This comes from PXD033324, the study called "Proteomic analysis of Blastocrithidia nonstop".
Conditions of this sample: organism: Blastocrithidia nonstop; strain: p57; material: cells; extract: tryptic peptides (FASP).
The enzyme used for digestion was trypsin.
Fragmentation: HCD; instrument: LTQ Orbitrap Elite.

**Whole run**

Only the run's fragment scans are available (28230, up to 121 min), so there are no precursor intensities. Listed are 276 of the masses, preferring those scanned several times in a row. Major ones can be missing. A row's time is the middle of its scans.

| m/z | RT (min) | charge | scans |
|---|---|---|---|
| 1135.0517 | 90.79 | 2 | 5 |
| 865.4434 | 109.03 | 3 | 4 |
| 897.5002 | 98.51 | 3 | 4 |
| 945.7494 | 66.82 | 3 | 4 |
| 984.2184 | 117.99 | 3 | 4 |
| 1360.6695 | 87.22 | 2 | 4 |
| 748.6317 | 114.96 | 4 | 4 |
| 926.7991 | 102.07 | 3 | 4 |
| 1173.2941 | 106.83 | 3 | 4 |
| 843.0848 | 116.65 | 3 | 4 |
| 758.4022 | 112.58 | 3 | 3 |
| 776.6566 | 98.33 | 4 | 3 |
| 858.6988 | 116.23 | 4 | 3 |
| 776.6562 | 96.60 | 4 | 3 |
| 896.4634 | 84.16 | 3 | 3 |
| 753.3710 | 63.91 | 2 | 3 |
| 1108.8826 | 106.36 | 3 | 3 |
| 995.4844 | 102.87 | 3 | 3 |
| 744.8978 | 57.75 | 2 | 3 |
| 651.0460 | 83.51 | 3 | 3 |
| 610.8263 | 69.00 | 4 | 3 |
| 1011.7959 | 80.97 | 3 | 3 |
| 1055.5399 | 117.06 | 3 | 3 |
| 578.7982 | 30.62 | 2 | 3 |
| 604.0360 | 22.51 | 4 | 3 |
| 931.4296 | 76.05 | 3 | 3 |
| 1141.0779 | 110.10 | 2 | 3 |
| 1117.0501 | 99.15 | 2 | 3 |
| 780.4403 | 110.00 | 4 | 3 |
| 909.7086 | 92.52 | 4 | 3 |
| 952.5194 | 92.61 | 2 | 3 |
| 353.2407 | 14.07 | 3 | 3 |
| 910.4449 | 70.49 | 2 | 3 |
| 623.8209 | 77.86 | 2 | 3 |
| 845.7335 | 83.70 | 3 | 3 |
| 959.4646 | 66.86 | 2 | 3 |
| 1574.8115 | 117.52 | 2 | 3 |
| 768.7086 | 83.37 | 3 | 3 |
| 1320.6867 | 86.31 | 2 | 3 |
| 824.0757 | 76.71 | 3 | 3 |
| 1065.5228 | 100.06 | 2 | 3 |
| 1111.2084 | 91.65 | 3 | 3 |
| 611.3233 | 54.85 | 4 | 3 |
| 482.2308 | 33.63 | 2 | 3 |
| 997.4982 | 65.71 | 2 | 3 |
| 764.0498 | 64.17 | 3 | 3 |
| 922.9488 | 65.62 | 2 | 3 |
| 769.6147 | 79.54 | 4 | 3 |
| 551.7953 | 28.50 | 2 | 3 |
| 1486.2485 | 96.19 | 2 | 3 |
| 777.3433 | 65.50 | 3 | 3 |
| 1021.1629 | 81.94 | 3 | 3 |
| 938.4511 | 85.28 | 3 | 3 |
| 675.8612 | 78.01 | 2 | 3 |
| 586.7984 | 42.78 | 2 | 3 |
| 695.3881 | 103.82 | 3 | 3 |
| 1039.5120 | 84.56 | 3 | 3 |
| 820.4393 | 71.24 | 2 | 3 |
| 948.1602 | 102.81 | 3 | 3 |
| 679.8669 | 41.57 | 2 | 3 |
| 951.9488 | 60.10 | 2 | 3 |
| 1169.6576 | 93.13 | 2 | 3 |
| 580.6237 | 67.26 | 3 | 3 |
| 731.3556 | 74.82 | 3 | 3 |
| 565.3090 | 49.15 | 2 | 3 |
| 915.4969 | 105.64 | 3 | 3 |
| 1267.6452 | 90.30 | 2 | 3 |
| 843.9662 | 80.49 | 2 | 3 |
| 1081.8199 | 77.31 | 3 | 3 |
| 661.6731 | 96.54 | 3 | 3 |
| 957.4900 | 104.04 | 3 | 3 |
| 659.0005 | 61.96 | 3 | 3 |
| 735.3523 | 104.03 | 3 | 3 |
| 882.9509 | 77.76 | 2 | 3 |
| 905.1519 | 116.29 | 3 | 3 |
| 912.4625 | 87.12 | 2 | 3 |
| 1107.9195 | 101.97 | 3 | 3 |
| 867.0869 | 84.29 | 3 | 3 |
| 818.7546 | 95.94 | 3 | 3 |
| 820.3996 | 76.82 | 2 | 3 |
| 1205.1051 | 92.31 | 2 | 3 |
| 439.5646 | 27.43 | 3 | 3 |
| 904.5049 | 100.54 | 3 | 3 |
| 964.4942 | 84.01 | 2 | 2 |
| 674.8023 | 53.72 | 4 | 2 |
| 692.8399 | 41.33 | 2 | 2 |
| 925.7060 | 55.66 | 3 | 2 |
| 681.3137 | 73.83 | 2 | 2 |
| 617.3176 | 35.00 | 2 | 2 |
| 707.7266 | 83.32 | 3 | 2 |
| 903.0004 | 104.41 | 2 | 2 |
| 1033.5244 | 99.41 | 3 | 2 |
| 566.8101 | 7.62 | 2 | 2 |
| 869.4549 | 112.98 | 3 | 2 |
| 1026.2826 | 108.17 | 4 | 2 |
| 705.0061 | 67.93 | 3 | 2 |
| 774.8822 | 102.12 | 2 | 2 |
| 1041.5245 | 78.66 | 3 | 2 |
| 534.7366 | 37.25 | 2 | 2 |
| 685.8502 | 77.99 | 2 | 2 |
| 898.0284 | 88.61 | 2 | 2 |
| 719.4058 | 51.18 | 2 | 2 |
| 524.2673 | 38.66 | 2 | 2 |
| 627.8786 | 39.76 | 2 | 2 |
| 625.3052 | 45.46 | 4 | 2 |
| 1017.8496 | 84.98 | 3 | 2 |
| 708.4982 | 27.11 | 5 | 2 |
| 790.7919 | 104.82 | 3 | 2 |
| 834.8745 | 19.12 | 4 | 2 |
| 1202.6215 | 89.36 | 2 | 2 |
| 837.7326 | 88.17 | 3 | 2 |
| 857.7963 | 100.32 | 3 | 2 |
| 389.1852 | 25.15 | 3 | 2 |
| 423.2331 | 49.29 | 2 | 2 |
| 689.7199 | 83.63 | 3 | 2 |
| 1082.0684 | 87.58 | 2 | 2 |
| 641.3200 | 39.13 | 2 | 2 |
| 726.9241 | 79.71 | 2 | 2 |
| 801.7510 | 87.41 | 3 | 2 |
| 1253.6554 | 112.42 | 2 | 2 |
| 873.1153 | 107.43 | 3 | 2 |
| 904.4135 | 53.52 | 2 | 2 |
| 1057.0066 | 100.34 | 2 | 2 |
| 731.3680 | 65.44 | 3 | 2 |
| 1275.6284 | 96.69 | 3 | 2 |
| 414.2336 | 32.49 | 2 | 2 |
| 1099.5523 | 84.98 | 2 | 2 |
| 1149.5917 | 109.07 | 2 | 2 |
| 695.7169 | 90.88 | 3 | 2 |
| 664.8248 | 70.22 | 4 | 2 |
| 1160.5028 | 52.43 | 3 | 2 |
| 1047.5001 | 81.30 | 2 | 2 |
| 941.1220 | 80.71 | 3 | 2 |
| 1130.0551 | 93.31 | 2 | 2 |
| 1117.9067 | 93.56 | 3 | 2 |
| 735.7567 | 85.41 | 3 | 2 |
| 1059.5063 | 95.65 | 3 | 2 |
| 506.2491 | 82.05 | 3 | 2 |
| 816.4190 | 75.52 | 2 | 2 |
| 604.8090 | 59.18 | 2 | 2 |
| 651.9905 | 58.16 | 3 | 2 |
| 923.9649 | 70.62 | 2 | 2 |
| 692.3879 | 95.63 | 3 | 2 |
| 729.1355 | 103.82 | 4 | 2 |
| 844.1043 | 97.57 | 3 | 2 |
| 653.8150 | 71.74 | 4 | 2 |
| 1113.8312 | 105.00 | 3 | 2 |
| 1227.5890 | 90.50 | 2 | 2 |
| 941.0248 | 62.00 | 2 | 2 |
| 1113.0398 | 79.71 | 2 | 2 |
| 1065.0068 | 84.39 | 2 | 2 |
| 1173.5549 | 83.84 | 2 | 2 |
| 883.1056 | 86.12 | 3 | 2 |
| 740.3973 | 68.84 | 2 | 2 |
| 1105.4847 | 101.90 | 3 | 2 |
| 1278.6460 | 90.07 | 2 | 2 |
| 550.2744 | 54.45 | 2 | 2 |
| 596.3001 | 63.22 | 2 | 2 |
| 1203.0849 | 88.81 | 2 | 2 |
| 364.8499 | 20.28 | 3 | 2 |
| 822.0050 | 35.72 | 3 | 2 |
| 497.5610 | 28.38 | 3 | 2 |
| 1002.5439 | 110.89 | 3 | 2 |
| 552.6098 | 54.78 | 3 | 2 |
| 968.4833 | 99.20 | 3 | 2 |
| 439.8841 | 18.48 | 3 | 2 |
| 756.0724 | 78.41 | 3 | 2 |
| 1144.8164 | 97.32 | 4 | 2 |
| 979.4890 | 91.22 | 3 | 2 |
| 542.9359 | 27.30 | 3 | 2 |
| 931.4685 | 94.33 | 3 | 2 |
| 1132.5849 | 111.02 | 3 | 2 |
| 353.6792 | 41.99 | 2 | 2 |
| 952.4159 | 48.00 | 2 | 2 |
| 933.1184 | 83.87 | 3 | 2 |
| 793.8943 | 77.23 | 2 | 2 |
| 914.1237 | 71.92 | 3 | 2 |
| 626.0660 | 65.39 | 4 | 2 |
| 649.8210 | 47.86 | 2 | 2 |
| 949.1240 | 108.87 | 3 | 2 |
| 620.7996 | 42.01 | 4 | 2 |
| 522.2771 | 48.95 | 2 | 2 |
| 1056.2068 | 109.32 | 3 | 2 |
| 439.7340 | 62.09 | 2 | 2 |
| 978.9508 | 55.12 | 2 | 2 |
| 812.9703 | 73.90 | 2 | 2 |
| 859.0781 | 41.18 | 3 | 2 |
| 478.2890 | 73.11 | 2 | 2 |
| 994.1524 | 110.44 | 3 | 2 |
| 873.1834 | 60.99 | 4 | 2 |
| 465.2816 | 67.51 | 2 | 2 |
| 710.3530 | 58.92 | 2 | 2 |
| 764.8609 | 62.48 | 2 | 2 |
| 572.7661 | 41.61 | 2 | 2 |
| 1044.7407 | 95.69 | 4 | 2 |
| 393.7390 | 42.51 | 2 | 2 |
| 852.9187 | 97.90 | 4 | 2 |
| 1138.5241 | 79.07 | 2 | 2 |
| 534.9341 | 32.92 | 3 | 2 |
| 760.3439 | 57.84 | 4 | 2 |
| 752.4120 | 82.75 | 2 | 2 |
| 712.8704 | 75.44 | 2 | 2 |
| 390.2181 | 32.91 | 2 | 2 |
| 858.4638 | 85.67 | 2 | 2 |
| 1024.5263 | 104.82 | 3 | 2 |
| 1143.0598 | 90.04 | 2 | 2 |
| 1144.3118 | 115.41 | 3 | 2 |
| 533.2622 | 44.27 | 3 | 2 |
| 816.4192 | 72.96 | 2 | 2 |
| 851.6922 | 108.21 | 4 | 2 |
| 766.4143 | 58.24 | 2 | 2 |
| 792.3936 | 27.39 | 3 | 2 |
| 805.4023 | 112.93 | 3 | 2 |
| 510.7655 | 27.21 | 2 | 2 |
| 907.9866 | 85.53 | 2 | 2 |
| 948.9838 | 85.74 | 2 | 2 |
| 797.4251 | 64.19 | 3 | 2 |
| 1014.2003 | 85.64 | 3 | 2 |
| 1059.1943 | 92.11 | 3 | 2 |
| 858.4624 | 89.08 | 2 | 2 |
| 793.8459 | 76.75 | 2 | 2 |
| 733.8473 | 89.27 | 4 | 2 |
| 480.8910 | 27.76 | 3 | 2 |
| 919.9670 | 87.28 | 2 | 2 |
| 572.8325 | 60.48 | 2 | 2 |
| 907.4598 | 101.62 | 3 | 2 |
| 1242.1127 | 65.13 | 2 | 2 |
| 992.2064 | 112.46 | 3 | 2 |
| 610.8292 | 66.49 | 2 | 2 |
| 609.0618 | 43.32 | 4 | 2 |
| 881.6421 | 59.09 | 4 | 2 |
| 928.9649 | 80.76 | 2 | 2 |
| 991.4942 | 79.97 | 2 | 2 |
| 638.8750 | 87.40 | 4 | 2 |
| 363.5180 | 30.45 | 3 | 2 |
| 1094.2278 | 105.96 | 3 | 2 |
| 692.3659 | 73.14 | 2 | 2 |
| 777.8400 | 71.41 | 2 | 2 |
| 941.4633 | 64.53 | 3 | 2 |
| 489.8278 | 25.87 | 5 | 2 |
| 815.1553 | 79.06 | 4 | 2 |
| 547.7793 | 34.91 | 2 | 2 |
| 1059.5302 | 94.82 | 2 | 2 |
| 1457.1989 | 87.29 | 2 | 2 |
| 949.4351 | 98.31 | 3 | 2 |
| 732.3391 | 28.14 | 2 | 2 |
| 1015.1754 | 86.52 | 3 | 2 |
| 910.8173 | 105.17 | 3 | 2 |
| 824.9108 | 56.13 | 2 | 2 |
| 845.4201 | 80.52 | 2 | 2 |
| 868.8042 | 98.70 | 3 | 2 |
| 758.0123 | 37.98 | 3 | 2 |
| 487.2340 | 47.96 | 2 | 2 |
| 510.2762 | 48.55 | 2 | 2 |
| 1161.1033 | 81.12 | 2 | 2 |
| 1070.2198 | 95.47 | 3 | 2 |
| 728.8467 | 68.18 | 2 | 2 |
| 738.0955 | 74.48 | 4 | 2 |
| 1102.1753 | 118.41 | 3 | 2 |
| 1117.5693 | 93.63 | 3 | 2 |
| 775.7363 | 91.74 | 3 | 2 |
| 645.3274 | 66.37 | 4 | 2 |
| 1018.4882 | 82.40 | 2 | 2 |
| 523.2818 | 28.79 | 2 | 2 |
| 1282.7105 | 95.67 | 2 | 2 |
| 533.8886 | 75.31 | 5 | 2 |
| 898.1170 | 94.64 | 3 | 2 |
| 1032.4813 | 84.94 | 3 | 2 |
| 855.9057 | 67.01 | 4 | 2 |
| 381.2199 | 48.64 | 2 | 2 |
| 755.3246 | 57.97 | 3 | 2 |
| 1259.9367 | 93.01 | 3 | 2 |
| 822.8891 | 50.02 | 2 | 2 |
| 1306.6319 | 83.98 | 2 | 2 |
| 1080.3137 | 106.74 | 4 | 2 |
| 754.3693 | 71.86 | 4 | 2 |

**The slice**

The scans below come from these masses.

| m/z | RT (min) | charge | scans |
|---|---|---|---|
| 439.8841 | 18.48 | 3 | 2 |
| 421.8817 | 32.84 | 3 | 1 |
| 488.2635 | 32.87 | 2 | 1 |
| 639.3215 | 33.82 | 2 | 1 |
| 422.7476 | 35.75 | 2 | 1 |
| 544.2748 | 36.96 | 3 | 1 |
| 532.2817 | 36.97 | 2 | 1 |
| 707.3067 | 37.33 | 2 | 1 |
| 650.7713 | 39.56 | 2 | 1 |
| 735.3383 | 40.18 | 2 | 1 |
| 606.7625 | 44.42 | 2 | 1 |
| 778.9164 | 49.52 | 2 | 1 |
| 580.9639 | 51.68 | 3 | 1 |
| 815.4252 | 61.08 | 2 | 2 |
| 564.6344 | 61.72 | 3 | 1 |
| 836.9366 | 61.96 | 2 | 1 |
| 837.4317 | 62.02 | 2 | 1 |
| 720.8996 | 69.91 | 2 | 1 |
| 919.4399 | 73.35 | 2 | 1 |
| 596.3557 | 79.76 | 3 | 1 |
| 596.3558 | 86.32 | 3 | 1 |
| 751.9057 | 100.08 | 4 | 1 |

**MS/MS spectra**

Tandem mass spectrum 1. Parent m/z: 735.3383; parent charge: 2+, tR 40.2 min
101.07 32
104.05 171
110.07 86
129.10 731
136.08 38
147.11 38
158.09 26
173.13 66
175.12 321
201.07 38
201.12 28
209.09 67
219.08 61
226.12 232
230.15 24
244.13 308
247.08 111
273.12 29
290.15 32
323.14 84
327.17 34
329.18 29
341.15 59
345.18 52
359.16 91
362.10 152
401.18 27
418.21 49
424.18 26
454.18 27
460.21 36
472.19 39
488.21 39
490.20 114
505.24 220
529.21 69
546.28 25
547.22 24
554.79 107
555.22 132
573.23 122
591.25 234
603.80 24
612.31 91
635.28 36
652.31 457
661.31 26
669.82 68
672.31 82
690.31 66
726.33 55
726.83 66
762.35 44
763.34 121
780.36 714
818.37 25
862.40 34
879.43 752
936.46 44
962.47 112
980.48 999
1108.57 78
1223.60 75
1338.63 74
Fragment assignments: y1 175.12, y2 290.15, y3 418.21, y4 505.24, y5 652.31, y6 780.36, y7 879.43, y8 980.48, y9 1108.57, y9²⁺ 554.79, y10 1223.60, y10²⁺ 612.31, y11 1338.63, y11²⁺ 669.82, b2 247.08, b3 362.10, b4 490.20, b5 591.25, b6 690.31, b7 818.37, y1-NH3 158.09, y2-NH3 273.12, y3-NH3 401.18, y4-NH3 488.21, y5-NH3 635.28, y6-NH3 763.34, y7-NH3 862.40, y8-H2O 962.47, y9-NH3²⁺ 546.28, y10-NH3²⁺ 603.80, y11-NH3²⁺ 661.31, b4-H2O 472.19, b5-H2O 573.23, b6-H2O 672.31, a2 219.08, p-H2O²⁺ 726.33, p-NH3²⁺ 726.83, TV-CO internal 173.13, TV internal 201.12, KT internal 230.15, DK internal 244.13, DKT-H2O internal 327.17, TVQ internal 329.18, DKT internal 345.18, DDK internal 359.16, DDKT internal 460.21, immonium Q 101.07, immonium M 104.05
Call: MDDKTVQFSQDR
Assignment confidence: secure, 99%

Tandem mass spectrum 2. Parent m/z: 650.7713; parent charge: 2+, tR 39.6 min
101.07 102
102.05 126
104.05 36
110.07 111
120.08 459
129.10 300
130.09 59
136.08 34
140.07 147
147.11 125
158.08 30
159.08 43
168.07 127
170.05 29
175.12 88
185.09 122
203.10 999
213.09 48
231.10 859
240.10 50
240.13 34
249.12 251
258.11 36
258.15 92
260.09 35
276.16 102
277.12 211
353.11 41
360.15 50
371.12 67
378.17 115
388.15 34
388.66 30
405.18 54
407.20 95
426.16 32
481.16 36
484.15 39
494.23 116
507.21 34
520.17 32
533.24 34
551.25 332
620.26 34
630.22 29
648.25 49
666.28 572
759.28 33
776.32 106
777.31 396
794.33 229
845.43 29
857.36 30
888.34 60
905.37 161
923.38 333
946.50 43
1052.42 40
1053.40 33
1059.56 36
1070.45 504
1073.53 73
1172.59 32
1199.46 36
Fragment assignments: y1 147.11, y2 276.16, y3 407.20, y4 494.23, y5 551.25, y7 794.33, y8 923.38, y9 1070.45, b2 231.10, b3 378.17, b4 507.21, y1-H2O 129.10, y1-NH3 130.09, y2-H2O 258.15, y5-H2O 533.24, y7-H2O 776.32, y7-NH3 777.31, y7-H2O²⁺ 388.66, y8-H2O 905.37, b2-H2O 213.09, b3-H2O 360.15, a2 203.10, EF-CO internal 249.12, EF internal 277.12, ENGS internal 388.15, immonium E 102.05, immonium M 104.05, immonium F 120.08
Call: TEFEENGSMEK
Assignment confidence: secure, 99%

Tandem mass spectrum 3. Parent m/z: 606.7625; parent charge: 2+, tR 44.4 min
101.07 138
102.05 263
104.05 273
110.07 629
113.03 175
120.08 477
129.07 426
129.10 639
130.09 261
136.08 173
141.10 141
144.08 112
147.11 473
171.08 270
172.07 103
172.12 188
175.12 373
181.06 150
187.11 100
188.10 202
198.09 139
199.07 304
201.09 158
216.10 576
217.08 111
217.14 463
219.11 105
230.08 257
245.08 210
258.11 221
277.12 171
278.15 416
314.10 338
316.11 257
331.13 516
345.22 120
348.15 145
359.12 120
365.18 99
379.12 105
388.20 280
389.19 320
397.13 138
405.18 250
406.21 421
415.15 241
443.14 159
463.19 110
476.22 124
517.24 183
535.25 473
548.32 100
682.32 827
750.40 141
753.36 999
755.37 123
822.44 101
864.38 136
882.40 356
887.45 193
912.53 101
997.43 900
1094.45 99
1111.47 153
Fragment assignments: y1 147.11, y2 278.15, y3 406.21, y4 535.25, y5 682.32, y6 753.36, y7 882.40, y8 997.43, y9 1111.47, b2 216.10, b3 331.13, y1-H2O 129.10, y1-NH3 130.09, y3-H2O 388.20, y3-NH3 389.19, y4-H2O 517.24, y9-NH3 1094.45, b2-H2O 198.09, b2-NH3 199.07, b3-NH3 314.10, b4-NH3 443.14, a2 188.10, EA internal 201.09, DE-CO internal 217.08, AF internal 219.11, ND internal 230.08, DE internal 245.08, EQ internal 258.11, FE internal 277.12, DEA internal 316.11, EAF internal 348.15, NDE internal 359.12, FEQ internal 405.18, AFEQ internal 476.22, immonium Q 101.07, immonium E 102.05, immonium M 104.05, immonium F 120.08
Call: TNDEAFEQMK
Assignment confidence: secure, 99%

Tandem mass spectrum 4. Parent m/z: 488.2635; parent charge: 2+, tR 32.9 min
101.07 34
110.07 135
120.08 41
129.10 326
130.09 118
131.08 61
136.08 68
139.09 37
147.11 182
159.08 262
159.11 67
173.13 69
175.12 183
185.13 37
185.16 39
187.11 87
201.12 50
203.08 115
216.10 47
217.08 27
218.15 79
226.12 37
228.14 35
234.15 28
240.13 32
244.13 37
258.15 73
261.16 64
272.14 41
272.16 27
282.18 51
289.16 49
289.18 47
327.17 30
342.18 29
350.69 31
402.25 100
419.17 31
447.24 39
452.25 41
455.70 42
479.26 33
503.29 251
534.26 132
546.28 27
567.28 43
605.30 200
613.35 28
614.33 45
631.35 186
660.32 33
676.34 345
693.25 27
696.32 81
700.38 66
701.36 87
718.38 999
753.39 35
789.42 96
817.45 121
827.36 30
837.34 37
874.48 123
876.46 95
Fragment assignments: y1 175.12, y2 289.16, y3 402.25, y4 503.29, y5 631.35, y6 718.38, y7 817.45, y8 874.48, b2 159.08, b3 258.15, y2-NH3 272.14, y5-H2O 613.35, y5-NH3 614.33, y6-H2O 700.38, y6-NH3 701.36, y6-H2O²⁺ 350.69, b3-H2O 240.13, b4-H2O 327.17, a2 131.08, p-H2O²⁺ 479.26, VS-CO internal 159.11, VS internal 187.11, SQ internal 216.10, GVS-H2O internal 226.12, LN internal 228.14, GVS internal 244.13, immonium Q 101.07
Call: TGVSQTLNR
Assignment confidence: secure, 99%

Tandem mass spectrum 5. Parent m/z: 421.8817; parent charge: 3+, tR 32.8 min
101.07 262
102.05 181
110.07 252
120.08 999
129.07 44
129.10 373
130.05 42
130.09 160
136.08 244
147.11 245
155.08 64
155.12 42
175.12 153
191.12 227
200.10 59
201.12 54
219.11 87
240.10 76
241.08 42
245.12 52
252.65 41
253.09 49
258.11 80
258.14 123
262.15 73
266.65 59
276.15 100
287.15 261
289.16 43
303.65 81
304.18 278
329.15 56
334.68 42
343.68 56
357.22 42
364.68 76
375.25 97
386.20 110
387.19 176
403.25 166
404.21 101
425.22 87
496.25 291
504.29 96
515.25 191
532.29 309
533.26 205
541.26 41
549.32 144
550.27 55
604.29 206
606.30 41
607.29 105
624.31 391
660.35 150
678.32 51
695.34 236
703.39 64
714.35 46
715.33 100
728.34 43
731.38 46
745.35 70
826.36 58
Fragment assignments: y1 147.11, y2 276.15, y3 404.21, y4 533.26, y5 604.29, b2 304.18, b3 403.25, b4 532.29, b4²⁺ 266.65, b5 660.35, b6 731.38, y1-H2O 129.10, y1-NH3 130.09, y2-H2O 258.14, y3-H2O 386.20, y3-NH3 387.19, y4-H2O 515.25, y6-NH3 715.33, y9-NH3²⁺ 550.27, b2-NH3 287.15, b6-NH3 714.35, a3 375.25, a4 504.29, a6 703.39, QA internal 200.10, EQ-H2O internal 240.10, EQ internal 258.11, EQA internal 329.15, immonium Q 101.07, immonium E 102.05, immonium F 120.08
Call: FRVEQAEQEK
Assignment confidence: secure, 99%

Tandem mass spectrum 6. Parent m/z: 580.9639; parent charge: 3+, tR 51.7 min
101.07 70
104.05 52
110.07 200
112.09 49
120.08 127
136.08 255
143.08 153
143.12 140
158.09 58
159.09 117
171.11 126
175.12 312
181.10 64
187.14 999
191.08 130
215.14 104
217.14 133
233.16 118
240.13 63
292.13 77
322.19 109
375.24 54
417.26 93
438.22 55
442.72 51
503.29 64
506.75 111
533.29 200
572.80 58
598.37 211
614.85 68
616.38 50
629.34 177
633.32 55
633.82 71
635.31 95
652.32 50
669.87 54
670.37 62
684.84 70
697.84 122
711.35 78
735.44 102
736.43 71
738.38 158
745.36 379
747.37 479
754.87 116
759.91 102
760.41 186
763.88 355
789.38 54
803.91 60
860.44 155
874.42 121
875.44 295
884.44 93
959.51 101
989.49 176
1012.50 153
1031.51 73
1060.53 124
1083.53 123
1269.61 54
Fragment assignments: y1 175.12, y2 322.19, y6 738.38, y7 875.44, y7²⁺ 438.22, y8 1012.50, y8²⁺ 506.75, y9 1083.53, y10 1269.61, y10²⁺ 635.31, y11²⁺ 684.84, y13²⁺ 763.88, b2 215.14, y1-NH3 158.09, y13-H2O²⁺ 754.87, a2 187.14, IG-CO internal 143.12, IG internal 171.11, immonium H 110.07, immonium R-NH3 112.09, immonium F 120.08, immonium W 159.09
Call: TIGTVWAHHTSVEFR
Assignment confidence: secure, 99%

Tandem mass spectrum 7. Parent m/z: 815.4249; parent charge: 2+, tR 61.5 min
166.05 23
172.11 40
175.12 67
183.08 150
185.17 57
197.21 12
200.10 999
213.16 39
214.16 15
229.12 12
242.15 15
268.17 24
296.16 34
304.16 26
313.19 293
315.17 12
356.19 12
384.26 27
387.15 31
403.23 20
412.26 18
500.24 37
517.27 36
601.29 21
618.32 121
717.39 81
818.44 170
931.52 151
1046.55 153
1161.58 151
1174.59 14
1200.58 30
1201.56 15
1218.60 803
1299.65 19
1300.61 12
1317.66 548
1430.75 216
Fragment assignments: y1 175.12, y2 304.16, y3 403.23, y4 517.27, y5 618.32, y6 717.39, y7 818.44, y8 931.52, y9 1046.55, y10 1161.58, y11 1218.60, y12 1317.66, y13 1430.75, b2 200.10, b3 313.19, b4 412.26, y12-H2O 1299.65, b2-NH3 183.08, b3-NH3 296.16, a2 172.11, a4 384.26, IV-CO internal 185.17, IV internal 213.16, QI-CO internal 214.16, DL internal 229.12, QI internal 242.15, VTN internal 315.17, VGDD internal 387.15
Call: AQIVGDDLTVTNVER
Assignment confidence: secure, 99%

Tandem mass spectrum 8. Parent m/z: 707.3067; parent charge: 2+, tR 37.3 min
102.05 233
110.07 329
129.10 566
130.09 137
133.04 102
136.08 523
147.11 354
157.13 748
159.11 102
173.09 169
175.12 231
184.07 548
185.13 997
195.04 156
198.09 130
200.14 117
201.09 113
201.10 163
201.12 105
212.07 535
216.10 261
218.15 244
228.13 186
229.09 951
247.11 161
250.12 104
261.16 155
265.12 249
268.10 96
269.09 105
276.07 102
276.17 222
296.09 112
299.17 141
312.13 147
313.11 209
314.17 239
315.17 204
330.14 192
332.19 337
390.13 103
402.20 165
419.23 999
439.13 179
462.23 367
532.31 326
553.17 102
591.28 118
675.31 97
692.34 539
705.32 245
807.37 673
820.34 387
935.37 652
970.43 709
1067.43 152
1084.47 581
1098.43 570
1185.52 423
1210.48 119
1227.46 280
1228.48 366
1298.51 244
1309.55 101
Fragment assignments: y1 147.11, y2 218.15, y3 332.19, y4 419.23, y5 532.31, y6 692.34, y7 807.37, y8 970.43, y9 1084.47, y10 1185.52, b2 229.09, b3 330.14, y1-H2O 129.10, y1-NH3 130.09, y2-H2O 200.14, y2-NH3 201.12, y3-NH3 315.17, y4-NH3 402.20, y6-NH3 675.31, b2-NH3 212.07, b3-H2O 312.13, b3-NH3 313.11, NT-H2O internal 198.09, NT internal 216.10, DC[+57.0215] internal 276.07, YDC[+57.0215] internal 439.13, NYDC[+57.0215] internal 553.17, immonium C(cam) 133.04, immonium Y 136.08
Call: NNTNYDC[+57.0215]ISNAK
Assignment confidence: secure, 99%

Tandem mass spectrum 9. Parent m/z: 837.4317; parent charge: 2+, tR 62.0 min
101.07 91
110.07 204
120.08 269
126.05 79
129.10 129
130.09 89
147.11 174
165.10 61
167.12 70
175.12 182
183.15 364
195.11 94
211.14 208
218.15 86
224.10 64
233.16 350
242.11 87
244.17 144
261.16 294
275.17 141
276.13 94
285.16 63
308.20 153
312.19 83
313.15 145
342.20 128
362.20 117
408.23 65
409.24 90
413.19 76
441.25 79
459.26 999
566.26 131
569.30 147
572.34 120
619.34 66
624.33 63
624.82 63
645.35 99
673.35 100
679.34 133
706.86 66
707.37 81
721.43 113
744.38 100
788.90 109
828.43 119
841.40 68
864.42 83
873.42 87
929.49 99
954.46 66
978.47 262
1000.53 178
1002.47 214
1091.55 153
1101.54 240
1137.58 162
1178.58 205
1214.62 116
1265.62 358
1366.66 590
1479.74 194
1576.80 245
Fragment assignments: y1 147.11, y2 218.15, y3 275.17, y4 362.20, y5 459.26, y6 572.34, y9 929.49, y10 1000.53, y11 1137.58, y11²⁺ 569.30, y13²⁺ 706.86, b2 261.16, b3 408.23, b5 673.35, b6 744.38, b7 873.42, b8 1002.47, b9 1101.54, b10 1214.62, y1-H2O 129.10, y1-NH3 130.09, y5-H2O 441.25, y12-H2O²⁺ 624.33, a2 233.16, a5 645.35, p-NH3²⁺ 828.43, IP-CO internal 183.15, IP internal 211.14, PSG-H2O internal 224.10, PSG internal 242.11, FQ internal 276.13, PSGA internal 313.15, EVI internal 342.20, FQH internal 413.19, immonium Q 101.07, immonium H 110.07, immonium F 120.08, y13²⁺+i 707.37
Call: FIFQHAEEVIPSGAK via the M+1 peak
Assignment confidence: probable, 90%

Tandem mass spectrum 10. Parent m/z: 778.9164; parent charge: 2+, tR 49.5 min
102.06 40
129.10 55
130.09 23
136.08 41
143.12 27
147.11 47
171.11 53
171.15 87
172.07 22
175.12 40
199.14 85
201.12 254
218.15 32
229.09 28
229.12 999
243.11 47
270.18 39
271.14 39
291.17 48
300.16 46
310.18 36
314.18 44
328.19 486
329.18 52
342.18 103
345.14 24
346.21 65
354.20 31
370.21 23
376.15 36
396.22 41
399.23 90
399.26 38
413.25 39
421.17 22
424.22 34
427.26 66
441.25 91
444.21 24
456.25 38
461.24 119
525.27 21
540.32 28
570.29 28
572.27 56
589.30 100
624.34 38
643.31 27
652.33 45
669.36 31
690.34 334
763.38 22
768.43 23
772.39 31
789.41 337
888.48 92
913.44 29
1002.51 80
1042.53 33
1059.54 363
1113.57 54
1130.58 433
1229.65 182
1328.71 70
Fragment assignments: y1 147.11, y2 218.15, y3 346.21, y4 461.24, y5 589.30, y6 690.34, y7 789.41, y8 888.48, y9 1002.51, y10 1059.54, y11 1130.58, y12 1229.65, y13 1328.71, b2 229.12, b3 328.19, b4 427.26, b7 669.36, b8 768.43, y1-H2O 129.10, y1-NH3 130.09, y3-NH3 329.18, y4-NH3 444.21, y5-NH3 572.27, y7-NH3 772.39, y10-NH3 1042.53, b3-H2O 310.18, b7-NH3 652.33, a2 201.12, a4 399.26, VA-CO internal 143.12, VA internal 171.11, VV-CO internal 171.15, GN internal 172.07, VV internal 199.14, AGN internal 243.11, VVA internal 270.18, GNV internal 271.14, VAGN internal 342.18, TQD internal 345.14, GNVV internal 370.21, EVVA internal 399.23, immonium E 102.06
Call: VEVVAGNVVTQDQAK
Assignment confidence: secure, 99%

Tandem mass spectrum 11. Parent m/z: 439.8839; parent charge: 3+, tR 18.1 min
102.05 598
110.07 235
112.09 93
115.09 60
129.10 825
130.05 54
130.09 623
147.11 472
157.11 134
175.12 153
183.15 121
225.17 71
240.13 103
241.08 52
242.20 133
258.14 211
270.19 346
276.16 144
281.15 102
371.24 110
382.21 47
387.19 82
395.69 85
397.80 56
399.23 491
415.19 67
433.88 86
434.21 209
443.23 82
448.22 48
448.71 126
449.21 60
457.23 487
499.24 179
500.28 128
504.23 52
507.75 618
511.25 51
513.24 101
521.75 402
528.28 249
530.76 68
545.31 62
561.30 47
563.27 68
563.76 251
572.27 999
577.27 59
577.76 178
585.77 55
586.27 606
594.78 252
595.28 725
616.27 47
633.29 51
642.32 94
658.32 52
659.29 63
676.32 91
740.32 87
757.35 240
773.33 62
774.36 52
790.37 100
Fragment assignments: y1 147.11, y2 276.16, y4 561.30, y4²⁺ 281.15, y5 676.32, y6 790.37, y6²⁺ 395.69, b2 270.19, b3 399.23, b4 528.28, b5 642.32, b6 757.35, b7²⁺ 457.23, b8²⁺ 521.75, b9²⁺ 586.27, y1-H2O 129.10, y1-NH3 130.09, y2-H2O 258.14, y5-H2O 658.32, y5-NH3 659.29, y9-H2O²⁺ 572.27, b3-NH3 382.21, b4-NH3 511.25, b6-NH3 740.32, b7-H2O²⁺ 448.22, b7-NH3²⁺ 448.71, b8-NH3²⁺ 513.24, b9-H2O²⁺ 577.27, b9-NH3²⁺ 577.76, a2 242.20, a3 371.24, a4 500.28, p-H2O³⁺ 433.88, p-NH3³⁺ 434.21, REE internal 415.19, immonium E 102.05, immonium R-NH3 112.09
Call: RIEENDREEK
Assignment confidence: secure, 99%

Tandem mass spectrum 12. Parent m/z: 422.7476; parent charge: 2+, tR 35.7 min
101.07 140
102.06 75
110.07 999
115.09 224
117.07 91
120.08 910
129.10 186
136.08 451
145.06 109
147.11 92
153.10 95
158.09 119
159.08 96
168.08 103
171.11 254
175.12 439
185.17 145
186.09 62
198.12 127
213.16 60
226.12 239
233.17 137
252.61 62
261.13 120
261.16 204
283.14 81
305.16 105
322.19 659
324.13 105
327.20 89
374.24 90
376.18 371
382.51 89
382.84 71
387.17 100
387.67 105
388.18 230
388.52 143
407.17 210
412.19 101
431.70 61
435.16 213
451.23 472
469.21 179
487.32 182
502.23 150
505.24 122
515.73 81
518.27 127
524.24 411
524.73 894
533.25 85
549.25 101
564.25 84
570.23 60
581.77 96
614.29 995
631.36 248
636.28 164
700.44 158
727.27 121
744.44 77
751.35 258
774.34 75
Fragment assignments: y1 147.11, y2 261.16, y3 374.24, y4 487.32, y7 700.44, b2 145.06, y1-H2O 129.10, a2 117.07
Call: GSGGVLLNK
Assignment confidence: probable, 90%

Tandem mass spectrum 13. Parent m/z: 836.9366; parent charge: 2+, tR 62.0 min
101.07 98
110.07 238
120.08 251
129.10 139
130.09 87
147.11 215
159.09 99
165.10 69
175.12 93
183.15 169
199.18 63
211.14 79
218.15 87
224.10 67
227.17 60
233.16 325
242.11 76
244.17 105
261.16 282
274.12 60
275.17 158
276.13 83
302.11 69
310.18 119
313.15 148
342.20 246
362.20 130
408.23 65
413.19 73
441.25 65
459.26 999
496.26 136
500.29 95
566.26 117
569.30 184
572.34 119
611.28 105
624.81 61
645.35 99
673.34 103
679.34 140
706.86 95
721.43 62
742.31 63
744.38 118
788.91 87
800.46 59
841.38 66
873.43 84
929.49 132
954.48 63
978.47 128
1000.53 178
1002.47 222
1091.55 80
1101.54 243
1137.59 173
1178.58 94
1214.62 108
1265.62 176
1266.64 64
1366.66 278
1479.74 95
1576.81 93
Fragment assignments: y1 147.11, y2 218.15, y3 275.17, y4 362.20, y5 459.26, y6 572.34, y8 800.46, y9 929.49, y10 1000.53, y11 1137.59, y11²⁺ 569.30, y13²⁺ 706.86, b2 261.16, b3 408.23, b5 673.34, b6 744.38, b7 873.43, b8 1002.47, b9 1101.54, b10 1214.62, y1-H2O 129.10, y1-NH3 130.09, y5-H2O 441.25, y12-NH3²⁺ 624.81, a2 233.16, a5 645.35, IP-CO internal 183.15, IP internal 211.14, PSG-H2O internal 224.10, PSG internal 242.11, FQ internal 276.13, PSGA internal 313.15, EVI internal 342.20, FQH internal 413.19, immonium Q 101.07, immonium H 110.07, immonium F 120.08
Call: FIFQHAEEVIPSGAK
Assignment confidence: secure, 99%

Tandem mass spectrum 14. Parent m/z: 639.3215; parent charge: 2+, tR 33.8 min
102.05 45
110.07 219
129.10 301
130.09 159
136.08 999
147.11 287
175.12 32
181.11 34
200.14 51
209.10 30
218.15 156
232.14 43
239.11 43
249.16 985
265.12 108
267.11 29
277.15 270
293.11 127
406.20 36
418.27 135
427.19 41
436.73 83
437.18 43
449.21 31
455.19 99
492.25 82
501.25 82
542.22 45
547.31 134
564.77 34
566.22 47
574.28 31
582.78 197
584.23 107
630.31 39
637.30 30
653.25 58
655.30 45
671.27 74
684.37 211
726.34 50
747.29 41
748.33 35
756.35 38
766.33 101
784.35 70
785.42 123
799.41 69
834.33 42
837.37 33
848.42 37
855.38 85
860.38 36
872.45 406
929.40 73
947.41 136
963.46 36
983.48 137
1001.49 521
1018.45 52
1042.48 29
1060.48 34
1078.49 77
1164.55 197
Fragment assignments: y1 147.11, y2 218.15, y4 418.27, y5 547.31, y6 684.37, y7 785.42, y8 872.45, y8²⁺ 436.73, y9 1001.49, y9²⁺ 501.25, y10 1164.55, y10²⁺ 582.78, b2 277.15, b3 406.20, b7 860.38, b8 947.41, y1-H2O 129.10, y1-NH3 130.09, y2-H2O 200.14, y9-H2O 983.48, y9-H2O²⁺ 492.25, b8-H2O 929.40, b9-H2O 1042.48, a2 249.16, TH internal 239.11, YE-CO internal 265.12, HE internal 267.11, YE internal 293.11, ESTH internal 455.19, immonium E 102.05, immonium H 110.07, immonium Y 136.08
Call: LYESTHESLAK
Assignment confidence: secure, 99%

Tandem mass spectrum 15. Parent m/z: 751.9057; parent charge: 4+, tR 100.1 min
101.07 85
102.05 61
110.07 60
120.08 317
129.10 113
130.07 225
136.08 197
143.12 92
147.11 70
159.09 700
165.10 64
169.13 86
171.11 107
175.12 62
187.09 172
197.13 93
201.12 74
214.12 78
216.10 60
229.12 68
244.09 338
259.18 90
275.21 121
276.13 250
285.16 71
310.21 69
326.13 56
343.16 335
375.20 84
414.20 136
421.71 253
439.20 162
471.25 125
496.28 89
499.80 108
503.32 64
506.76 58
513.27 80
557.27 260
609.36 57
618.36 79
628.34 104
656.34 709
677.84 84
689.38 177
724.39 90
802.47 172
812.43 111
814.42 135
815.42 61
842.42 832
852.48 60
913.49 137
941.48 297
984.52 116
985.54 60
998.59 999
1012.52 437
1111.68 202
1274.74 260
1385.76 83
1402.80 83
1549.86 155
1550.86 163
Fragment assignments: y1 147.11, y2 275.21, y4 503.32, y6 689.38, y7 802.47, y9 998.59, y9²⁺ 499.80, y10 1111.68, y11 1274.74, y12 1402.80, y13 1549.86, b5 557.27, b6 656.34, b7 842.42, b7²⁺ 421.71, b8 941.48, b8²⁺ 471.25, b9 1012.52, b9²⁺ 506.76, b12²⁺ 677.84, y1-H2O 129.10, y12-NH3 1385.76, a6 628.34, a7 814.42, a8 913.49, VA-CO internal 143.12, PV-CO internal 169.13, VA internal 171.11, PV internal 197.13, VE-CO internal 201.12, VN internal 214.12, NE-CO internal 216.10, VE internal 229.12, NE internal 244.09, FQ internal 276.13, AVN internal 285.16, LPV internal 310.21, VNE internal 343.16, VFQ internal 375.20, AVNE internal 414.20, FQY internal 439.20, PVIADI internal 609.36, immonium Q 101.07, immonium E 102.05, immonium F 120.08, immonium Y 136.08, immonium W 159.09, y13+i 1550.86
Call: DRGVEVWVAVNEVFQYLPVIADIDKK via the M+2 peak
Assignment confidence: secure, 98%

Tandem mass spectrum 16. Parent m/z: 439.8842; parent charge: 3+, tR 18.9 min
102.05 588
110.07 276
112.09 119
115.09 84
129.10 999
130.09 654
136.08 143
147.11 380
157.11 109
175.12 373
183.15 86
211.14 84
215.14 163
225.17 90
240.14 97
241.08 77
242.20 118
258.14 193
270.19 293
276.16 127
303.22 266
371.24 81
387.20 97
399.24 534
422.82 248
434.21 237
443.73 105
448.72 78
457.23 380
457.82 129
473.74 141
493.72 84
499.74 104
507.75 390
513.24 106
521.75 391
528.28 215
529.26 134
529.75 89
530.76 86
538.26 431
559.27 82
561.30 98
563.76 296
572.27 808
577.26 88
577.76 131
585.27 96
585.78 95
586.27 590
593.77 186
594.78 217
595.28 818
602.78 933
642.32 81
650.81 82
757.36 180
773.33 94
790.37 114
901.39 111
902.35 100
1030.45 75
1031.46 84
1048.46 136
The same precursor as scan 11. Recurring here: scan 11's b5, b7²⁺, b8²⁺, b9²⁺, y1, y2, y4 and y6.
Fragment assignments: y1 147.11, y2 276.16, y4 561.30, y6 790.37, y8 1048.46, b2 270.19, b3 399.24, b4 528.28, b5 642.32, b7²⁺ 457.23, b8²⁺ 521.75, b9²⁺ 586.27, y1-H2O 129.10, y1-NH3 130.09, y2-H2O 258.14, y8-H2O 1030.45, y9-H2O²⁺ 572.27, b7-NH3²⁺ 448.72, b8-NH3²⁺ 513.24, b9-H2O²⁺ 577.26, b9-NH3²⁺ 577.76, a2 242.20, a3 371.24, p-NH3³⁺ 434.21, immonium E 102.05, immonium R-NH3 112.09, y8-H2O+i 1031.46
Call: RIEENDREEK
Assignment confidence: secure, 99%

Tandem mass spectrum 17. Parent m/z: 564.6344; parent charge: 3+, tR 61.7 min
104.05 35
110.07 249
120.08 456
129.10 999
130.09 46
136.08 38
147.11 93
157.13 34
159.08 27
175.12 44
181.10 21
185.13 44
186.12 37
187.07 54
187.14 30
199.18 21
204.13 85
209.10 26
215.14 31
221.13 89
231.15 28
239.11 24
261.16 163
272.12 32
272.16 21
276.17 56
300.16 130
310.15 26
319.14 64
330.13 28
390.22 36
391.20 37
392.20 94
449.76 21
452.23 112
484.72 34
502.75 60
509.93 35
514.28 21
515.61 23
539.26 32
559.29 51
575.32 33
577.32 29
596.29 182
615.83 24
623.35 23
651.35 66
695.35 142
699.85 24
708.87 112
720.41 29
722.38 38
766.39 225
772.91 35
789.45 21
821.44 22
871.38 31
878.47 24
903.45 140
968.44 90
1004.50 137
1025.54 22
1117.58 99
Fragment assignments: y1 147.11, y2 204.13, y3 261.16, y4 392.20, y5 539.26, y6 596.29, y7 695.35, y8 766.39, y9 903.45, y9²⁺ 452.23, y10 1004.50, y10²⁺ 502.75, y11 1117.58, y11²⁺ 559.29, y12²⁺ 615.83, y13²⁺ 651.35, y14²⁺ 708.87, y15²⁺ 772.91, y15³⁺ 515.61, b2 276.17, b3 391.20, b5 575.32, b7 789.45, b11²⁺ 577.32, y1-H2O 129.10, y1-NH3 130.09, y2-H2O 186.12, AI-CO internal 157.13, DA-CO internal 159.08, AI internal 185.13, DA internal 187.07, LT-CO internal 187.14, HA internal 209.10, LT internal 215.14, TH internal 239.11, DAI internal 300.16, immonium M 104.05, immonium H 110.07, immonium F 120.08
Call: FKDAILTHAVGFMGGK
Assignment confidence: secure, 99%

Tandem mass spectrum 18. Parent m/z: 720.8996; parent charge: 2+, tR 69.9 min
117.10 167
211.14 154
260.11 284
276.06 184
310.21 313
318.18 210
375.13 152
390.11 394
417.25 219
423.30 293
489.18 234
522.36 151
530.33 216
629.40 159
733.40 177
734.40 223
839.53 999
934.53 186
Fragment assignments: y3 318.18, y4 417.25, y5 530.33, y6 629.40, y8 839.53, b2 260.11, b3 375.13, b4 489.18, IP internal 211.14, C[+57.0215]D internal 276.06, PIV internal 310.21, C[+57.0215]DN internal 390.11, IPIV internal 423.30, PIVLV internal 522.36
Call: VC[+57.0215]DNIPIVLVGNK
Assignment confidence: secure, 99%

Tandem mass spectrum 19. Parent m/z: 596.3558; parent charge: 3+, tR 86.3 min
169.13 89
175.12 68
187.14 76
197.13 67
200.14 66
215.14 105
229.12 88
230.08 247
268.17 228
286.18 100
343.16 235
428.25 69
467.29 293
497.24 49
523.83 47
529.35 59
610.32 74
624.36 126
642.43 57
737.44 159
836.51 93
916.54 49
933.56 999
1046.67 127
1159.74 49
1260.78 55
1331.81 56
Fragment assignments: y1 175.12, y5 624.36, y6 737.44, y7 836.51, y8 933.56, y8²⁺ 467.29, y9²⁺ 523.83, y10 1159.74, y11 1260.78, y12 1331.81, b2 229.12, b3 343.16, y8-NH3 916.54, b6-H2O 610.32, PV-CO internal 169.13, TL-CO internal 187.14, PV internal 197.13, TL internal 215.14, N[+0.9840]N internal 230.08, IAT-H2O internal 268.17, IAT internal 286.18
Call: IN[+0.9840]NIATLLPVLNHVVR
Assignment confidence: probable, 85%
Other possibilities: INN[+0.9840]IATLLPVLNHVVR (outside chance, 5%)

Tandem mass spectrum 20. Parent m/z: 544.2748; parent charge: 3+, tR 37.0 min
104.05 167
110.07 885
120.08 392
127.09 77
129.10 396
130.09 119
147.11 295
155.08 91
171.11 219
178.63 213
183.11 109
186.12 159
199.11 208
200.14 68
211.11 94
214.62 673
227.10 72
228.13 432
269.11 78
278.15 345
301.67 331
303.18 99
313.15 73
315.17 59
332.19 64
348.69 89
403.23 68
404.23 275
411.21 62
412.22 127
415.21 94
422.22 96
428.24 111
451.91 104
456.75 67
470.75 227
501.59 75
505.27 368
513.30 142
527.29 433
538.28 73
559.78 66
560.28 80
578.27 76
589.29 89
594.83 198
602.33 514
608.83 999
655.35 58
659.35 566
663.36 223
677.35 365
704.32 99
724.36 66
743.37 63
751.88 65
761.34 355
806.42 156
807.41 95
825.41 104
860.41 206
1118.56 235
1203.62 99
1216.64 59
Fragment assignments: y3 303.18, y4 404.23, y5 505.27, y6 602.33, y6²⁺ 301.67, y7 659.35, y8 806.42, y12 1118.56, y12²⁺ 559.78, b2 199.11, b9 825.41, a2 171.11, PSGA internal 313.15, Q[+0.9840]GK internal 315.17, PQ[+0.9840]GK internal 412.22, immonium F 120.08, y12²⁺+i 560.28
Call: TPQ[+0.9840]GKPSGAFGPTTAGR
Assignment confidence: probable, 90%

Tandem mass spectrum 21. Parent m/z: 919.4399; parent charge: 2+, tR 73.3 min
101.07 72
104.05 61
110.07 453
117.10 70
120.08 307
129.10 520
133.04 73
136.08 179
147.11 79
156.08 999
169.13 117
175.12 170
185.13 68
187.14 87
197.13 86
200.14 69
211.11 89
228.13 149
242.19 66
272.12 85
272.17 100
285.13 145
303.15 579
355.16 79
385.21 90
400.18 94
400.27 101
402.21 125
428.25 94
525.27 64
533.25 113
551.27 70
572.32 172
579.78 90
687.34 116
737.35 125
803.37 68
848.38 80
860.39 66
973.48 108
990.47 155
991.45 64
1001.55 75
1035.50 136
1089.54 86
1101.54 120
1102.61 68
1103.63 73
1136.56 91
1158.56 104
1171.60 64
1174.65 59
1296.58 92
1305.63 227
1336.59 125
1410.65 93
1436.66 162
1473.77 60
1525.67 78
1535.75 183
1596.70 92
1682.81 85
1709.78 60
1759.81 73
Fragment assignments: y1 156.08, y2 303.15, y3 402.21, y4 533.25, y6 737.35, y9 1035.50, y10 1136.56, y11 1296.58, y12 1410.65, y13 1525.67, y14 1596.70, y15 1709.78, b2 242.19, b4 428.25, b7 803.37, b8 860.39, b9 973.48, b10 1101.54, b10²⁺ 551.27, b11 1158.56, b11²⁺ 579.78, b12 1305.63, b13 1436.66, b14 1535.75, b15 1682.81, y2-H2O 285.13, y7-NH3 848.38, b5-NH3 525.27, LA internal 185.13, immonium Q 101.07, immonium M 104.05, immonium H 110.07, immonium F 120.08, immonium C(cam) 133.04
Call: KLADNC[+57.0215]TGLQGFMVFH
Assignment confidence: secure, 99%

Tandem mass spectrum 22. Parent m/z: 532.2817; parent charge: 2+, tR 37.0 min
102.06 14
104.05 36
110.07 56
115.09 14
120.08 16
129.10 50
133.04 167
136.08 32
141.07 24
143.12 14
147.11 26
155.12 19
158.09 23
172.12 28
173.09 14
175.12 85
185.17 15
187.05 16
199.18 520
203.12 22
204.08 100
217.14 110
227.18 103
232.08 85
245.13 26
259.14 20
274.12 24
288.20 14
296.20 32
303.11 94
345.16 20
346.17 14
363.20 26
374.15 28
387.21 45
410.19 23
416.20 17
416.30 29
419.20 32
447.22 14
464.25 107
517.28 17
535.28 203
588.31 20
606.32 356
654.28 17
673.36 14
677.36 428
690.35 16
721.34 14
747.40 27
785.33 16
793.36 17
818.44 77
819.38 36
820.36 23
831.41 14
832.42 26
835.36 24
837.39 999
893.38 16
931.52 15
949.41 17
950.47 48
Fragment assignments: y1 175.12, y3 363.20, y4 464.25, y5 535.28, y6 606.32, y7 677.36, y8 837.39, y8²⁺ 419.20, y9 950.47, b2 227.18, b3 387.21, y1-NH3 158.09, y2-NH3 259.14, y3-NH3 346.17, y4-NH3 447.22, y5-H2O 517.28, y6-H2O 588.31, y8-H2O 819.38, y8-NH3 820.36, y8-H2O²⁺ 410.19, a2 199.18, AT internal 173.09, C[+57.0215]A-CO internal 204.08, C[+57.0215]A internal 232.08, IC[+57.0215] internal 274.12, C[+57.0215]AA internal 303.11, IC[+57.0215]A internal 345.16, C[+57.0215]AAA internal 374.15, IC[+57.0215]AA internal 416.20, immonium C(cam) 133.04
Call: LIC[+57.0215]AAATSTR
Assignment confidence: secure, 98%

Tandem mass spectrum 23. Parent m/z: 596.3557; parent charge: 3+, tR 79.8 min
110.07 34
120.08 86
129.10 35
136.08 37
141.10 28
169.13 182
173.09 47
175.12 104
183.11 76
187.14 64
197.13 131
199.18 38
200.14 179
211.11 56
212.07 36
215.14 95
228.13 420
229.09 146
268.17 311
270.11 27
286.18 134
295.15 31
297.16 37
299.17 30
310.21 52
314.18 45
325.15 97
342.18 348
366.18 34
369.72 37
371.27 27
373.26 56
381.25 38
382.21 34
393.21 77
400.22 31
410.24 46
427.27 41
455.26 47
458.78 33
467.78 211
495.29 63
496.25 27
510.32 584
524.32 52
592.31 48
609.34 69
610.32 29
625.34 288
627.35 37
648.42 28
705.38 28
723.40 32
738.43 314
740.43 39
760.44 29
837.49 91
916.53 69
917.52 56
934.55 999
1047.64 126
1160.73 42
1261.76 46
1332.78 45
Fragment assignments: y1 175.12, y3 373.26, y4 510.32, y5 625.34, y6 738.43, y6²⁺ 369.72, y7 837.49, y8 934.55, y8²⁺ 467.78, y9 1047.64, y9²⁺ 524.32, y10 1160.73, y11 1261.76, b2 228.13, b3 342.18, b4 455.26, b6 627.35, b7 740.43, y8-NH3 917.52, b2-NH3 211.11, b3-NH3 325.15, b6-H2O 609.34, b6-NH3 610.32, b7-NH3 723.40, a2 200.14, a3 314.18, a4 427.27, PV-CO internal 169.13, AT internal 173.09, TL-CO internal 187.14, PV internal 197.13, TL internal 215.14, NN internal 229.09, IAT-H2O internal 268.17, IAT internal 286.18, NIA internal 299.17, LPV internal 310.21, LN[+0.9840]H internal 366.18, NIAT internal 400.22, immonium H 110.07
Call: INNIATLLPVLN[+0.9840]HVVR
Assignment confidence: secure, 99%

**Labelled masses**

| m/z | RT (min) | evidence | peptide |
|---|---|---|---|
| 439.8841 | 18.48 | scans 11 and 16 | RIEENDREEK |
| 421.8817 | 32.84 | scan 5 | FRVEQAEQEK |
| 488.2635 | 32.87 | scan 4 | TGVSQTLNR |
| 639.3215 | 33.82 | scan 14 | LYESTHESLAK |
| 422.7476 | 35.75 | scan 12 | GSGGVLLNK |
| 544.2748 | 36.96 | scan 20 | TPQ[+0.9840]GKPSGAFGPTTAGR |
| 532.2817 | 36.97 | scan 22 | LIC[+57.0215]AAATSTR |
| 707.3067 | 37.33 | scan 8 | NNTNYDC[+57.0215]ISNAK |
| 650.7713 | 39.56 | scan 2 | TEFEENGSMEK |
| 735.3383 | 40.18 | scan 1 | MDDKTVQFSQDR |
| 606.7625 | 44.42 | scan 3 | TNDEAFEQMK |
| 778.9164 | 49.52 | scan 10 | VEVVAGNVVTQDQAK |
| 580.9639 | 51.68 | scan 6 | TIGTVWAHHTSVEFR |
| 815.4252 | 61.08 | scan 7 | AQIVGDDLTVTNVER |
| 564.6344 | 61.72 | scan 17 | FKDAILTHAVGFMGGK |
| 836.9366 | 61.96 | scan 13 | FIFQHAEEVIPSGAK |
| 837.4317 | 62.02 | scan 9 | FIFQHAEEVIPSGAK via the M+1 peak |
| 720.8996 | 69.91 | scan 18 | VC[+57.0215]DNIPIVLVGNK |
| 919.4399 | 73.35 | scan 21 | KLADNC[+57.0215]TGLQGFMVFH |
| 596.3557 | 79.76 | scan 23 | INNIATLLPVLN[+0.9840]HVVR |
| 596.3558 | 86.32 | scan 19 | IN[+0.9840]NIATLLPVLNHVVR |
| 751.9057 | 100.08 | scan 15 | DRGVEVWVAVNEVFQYLPVIADIDKK via the M+2 peak |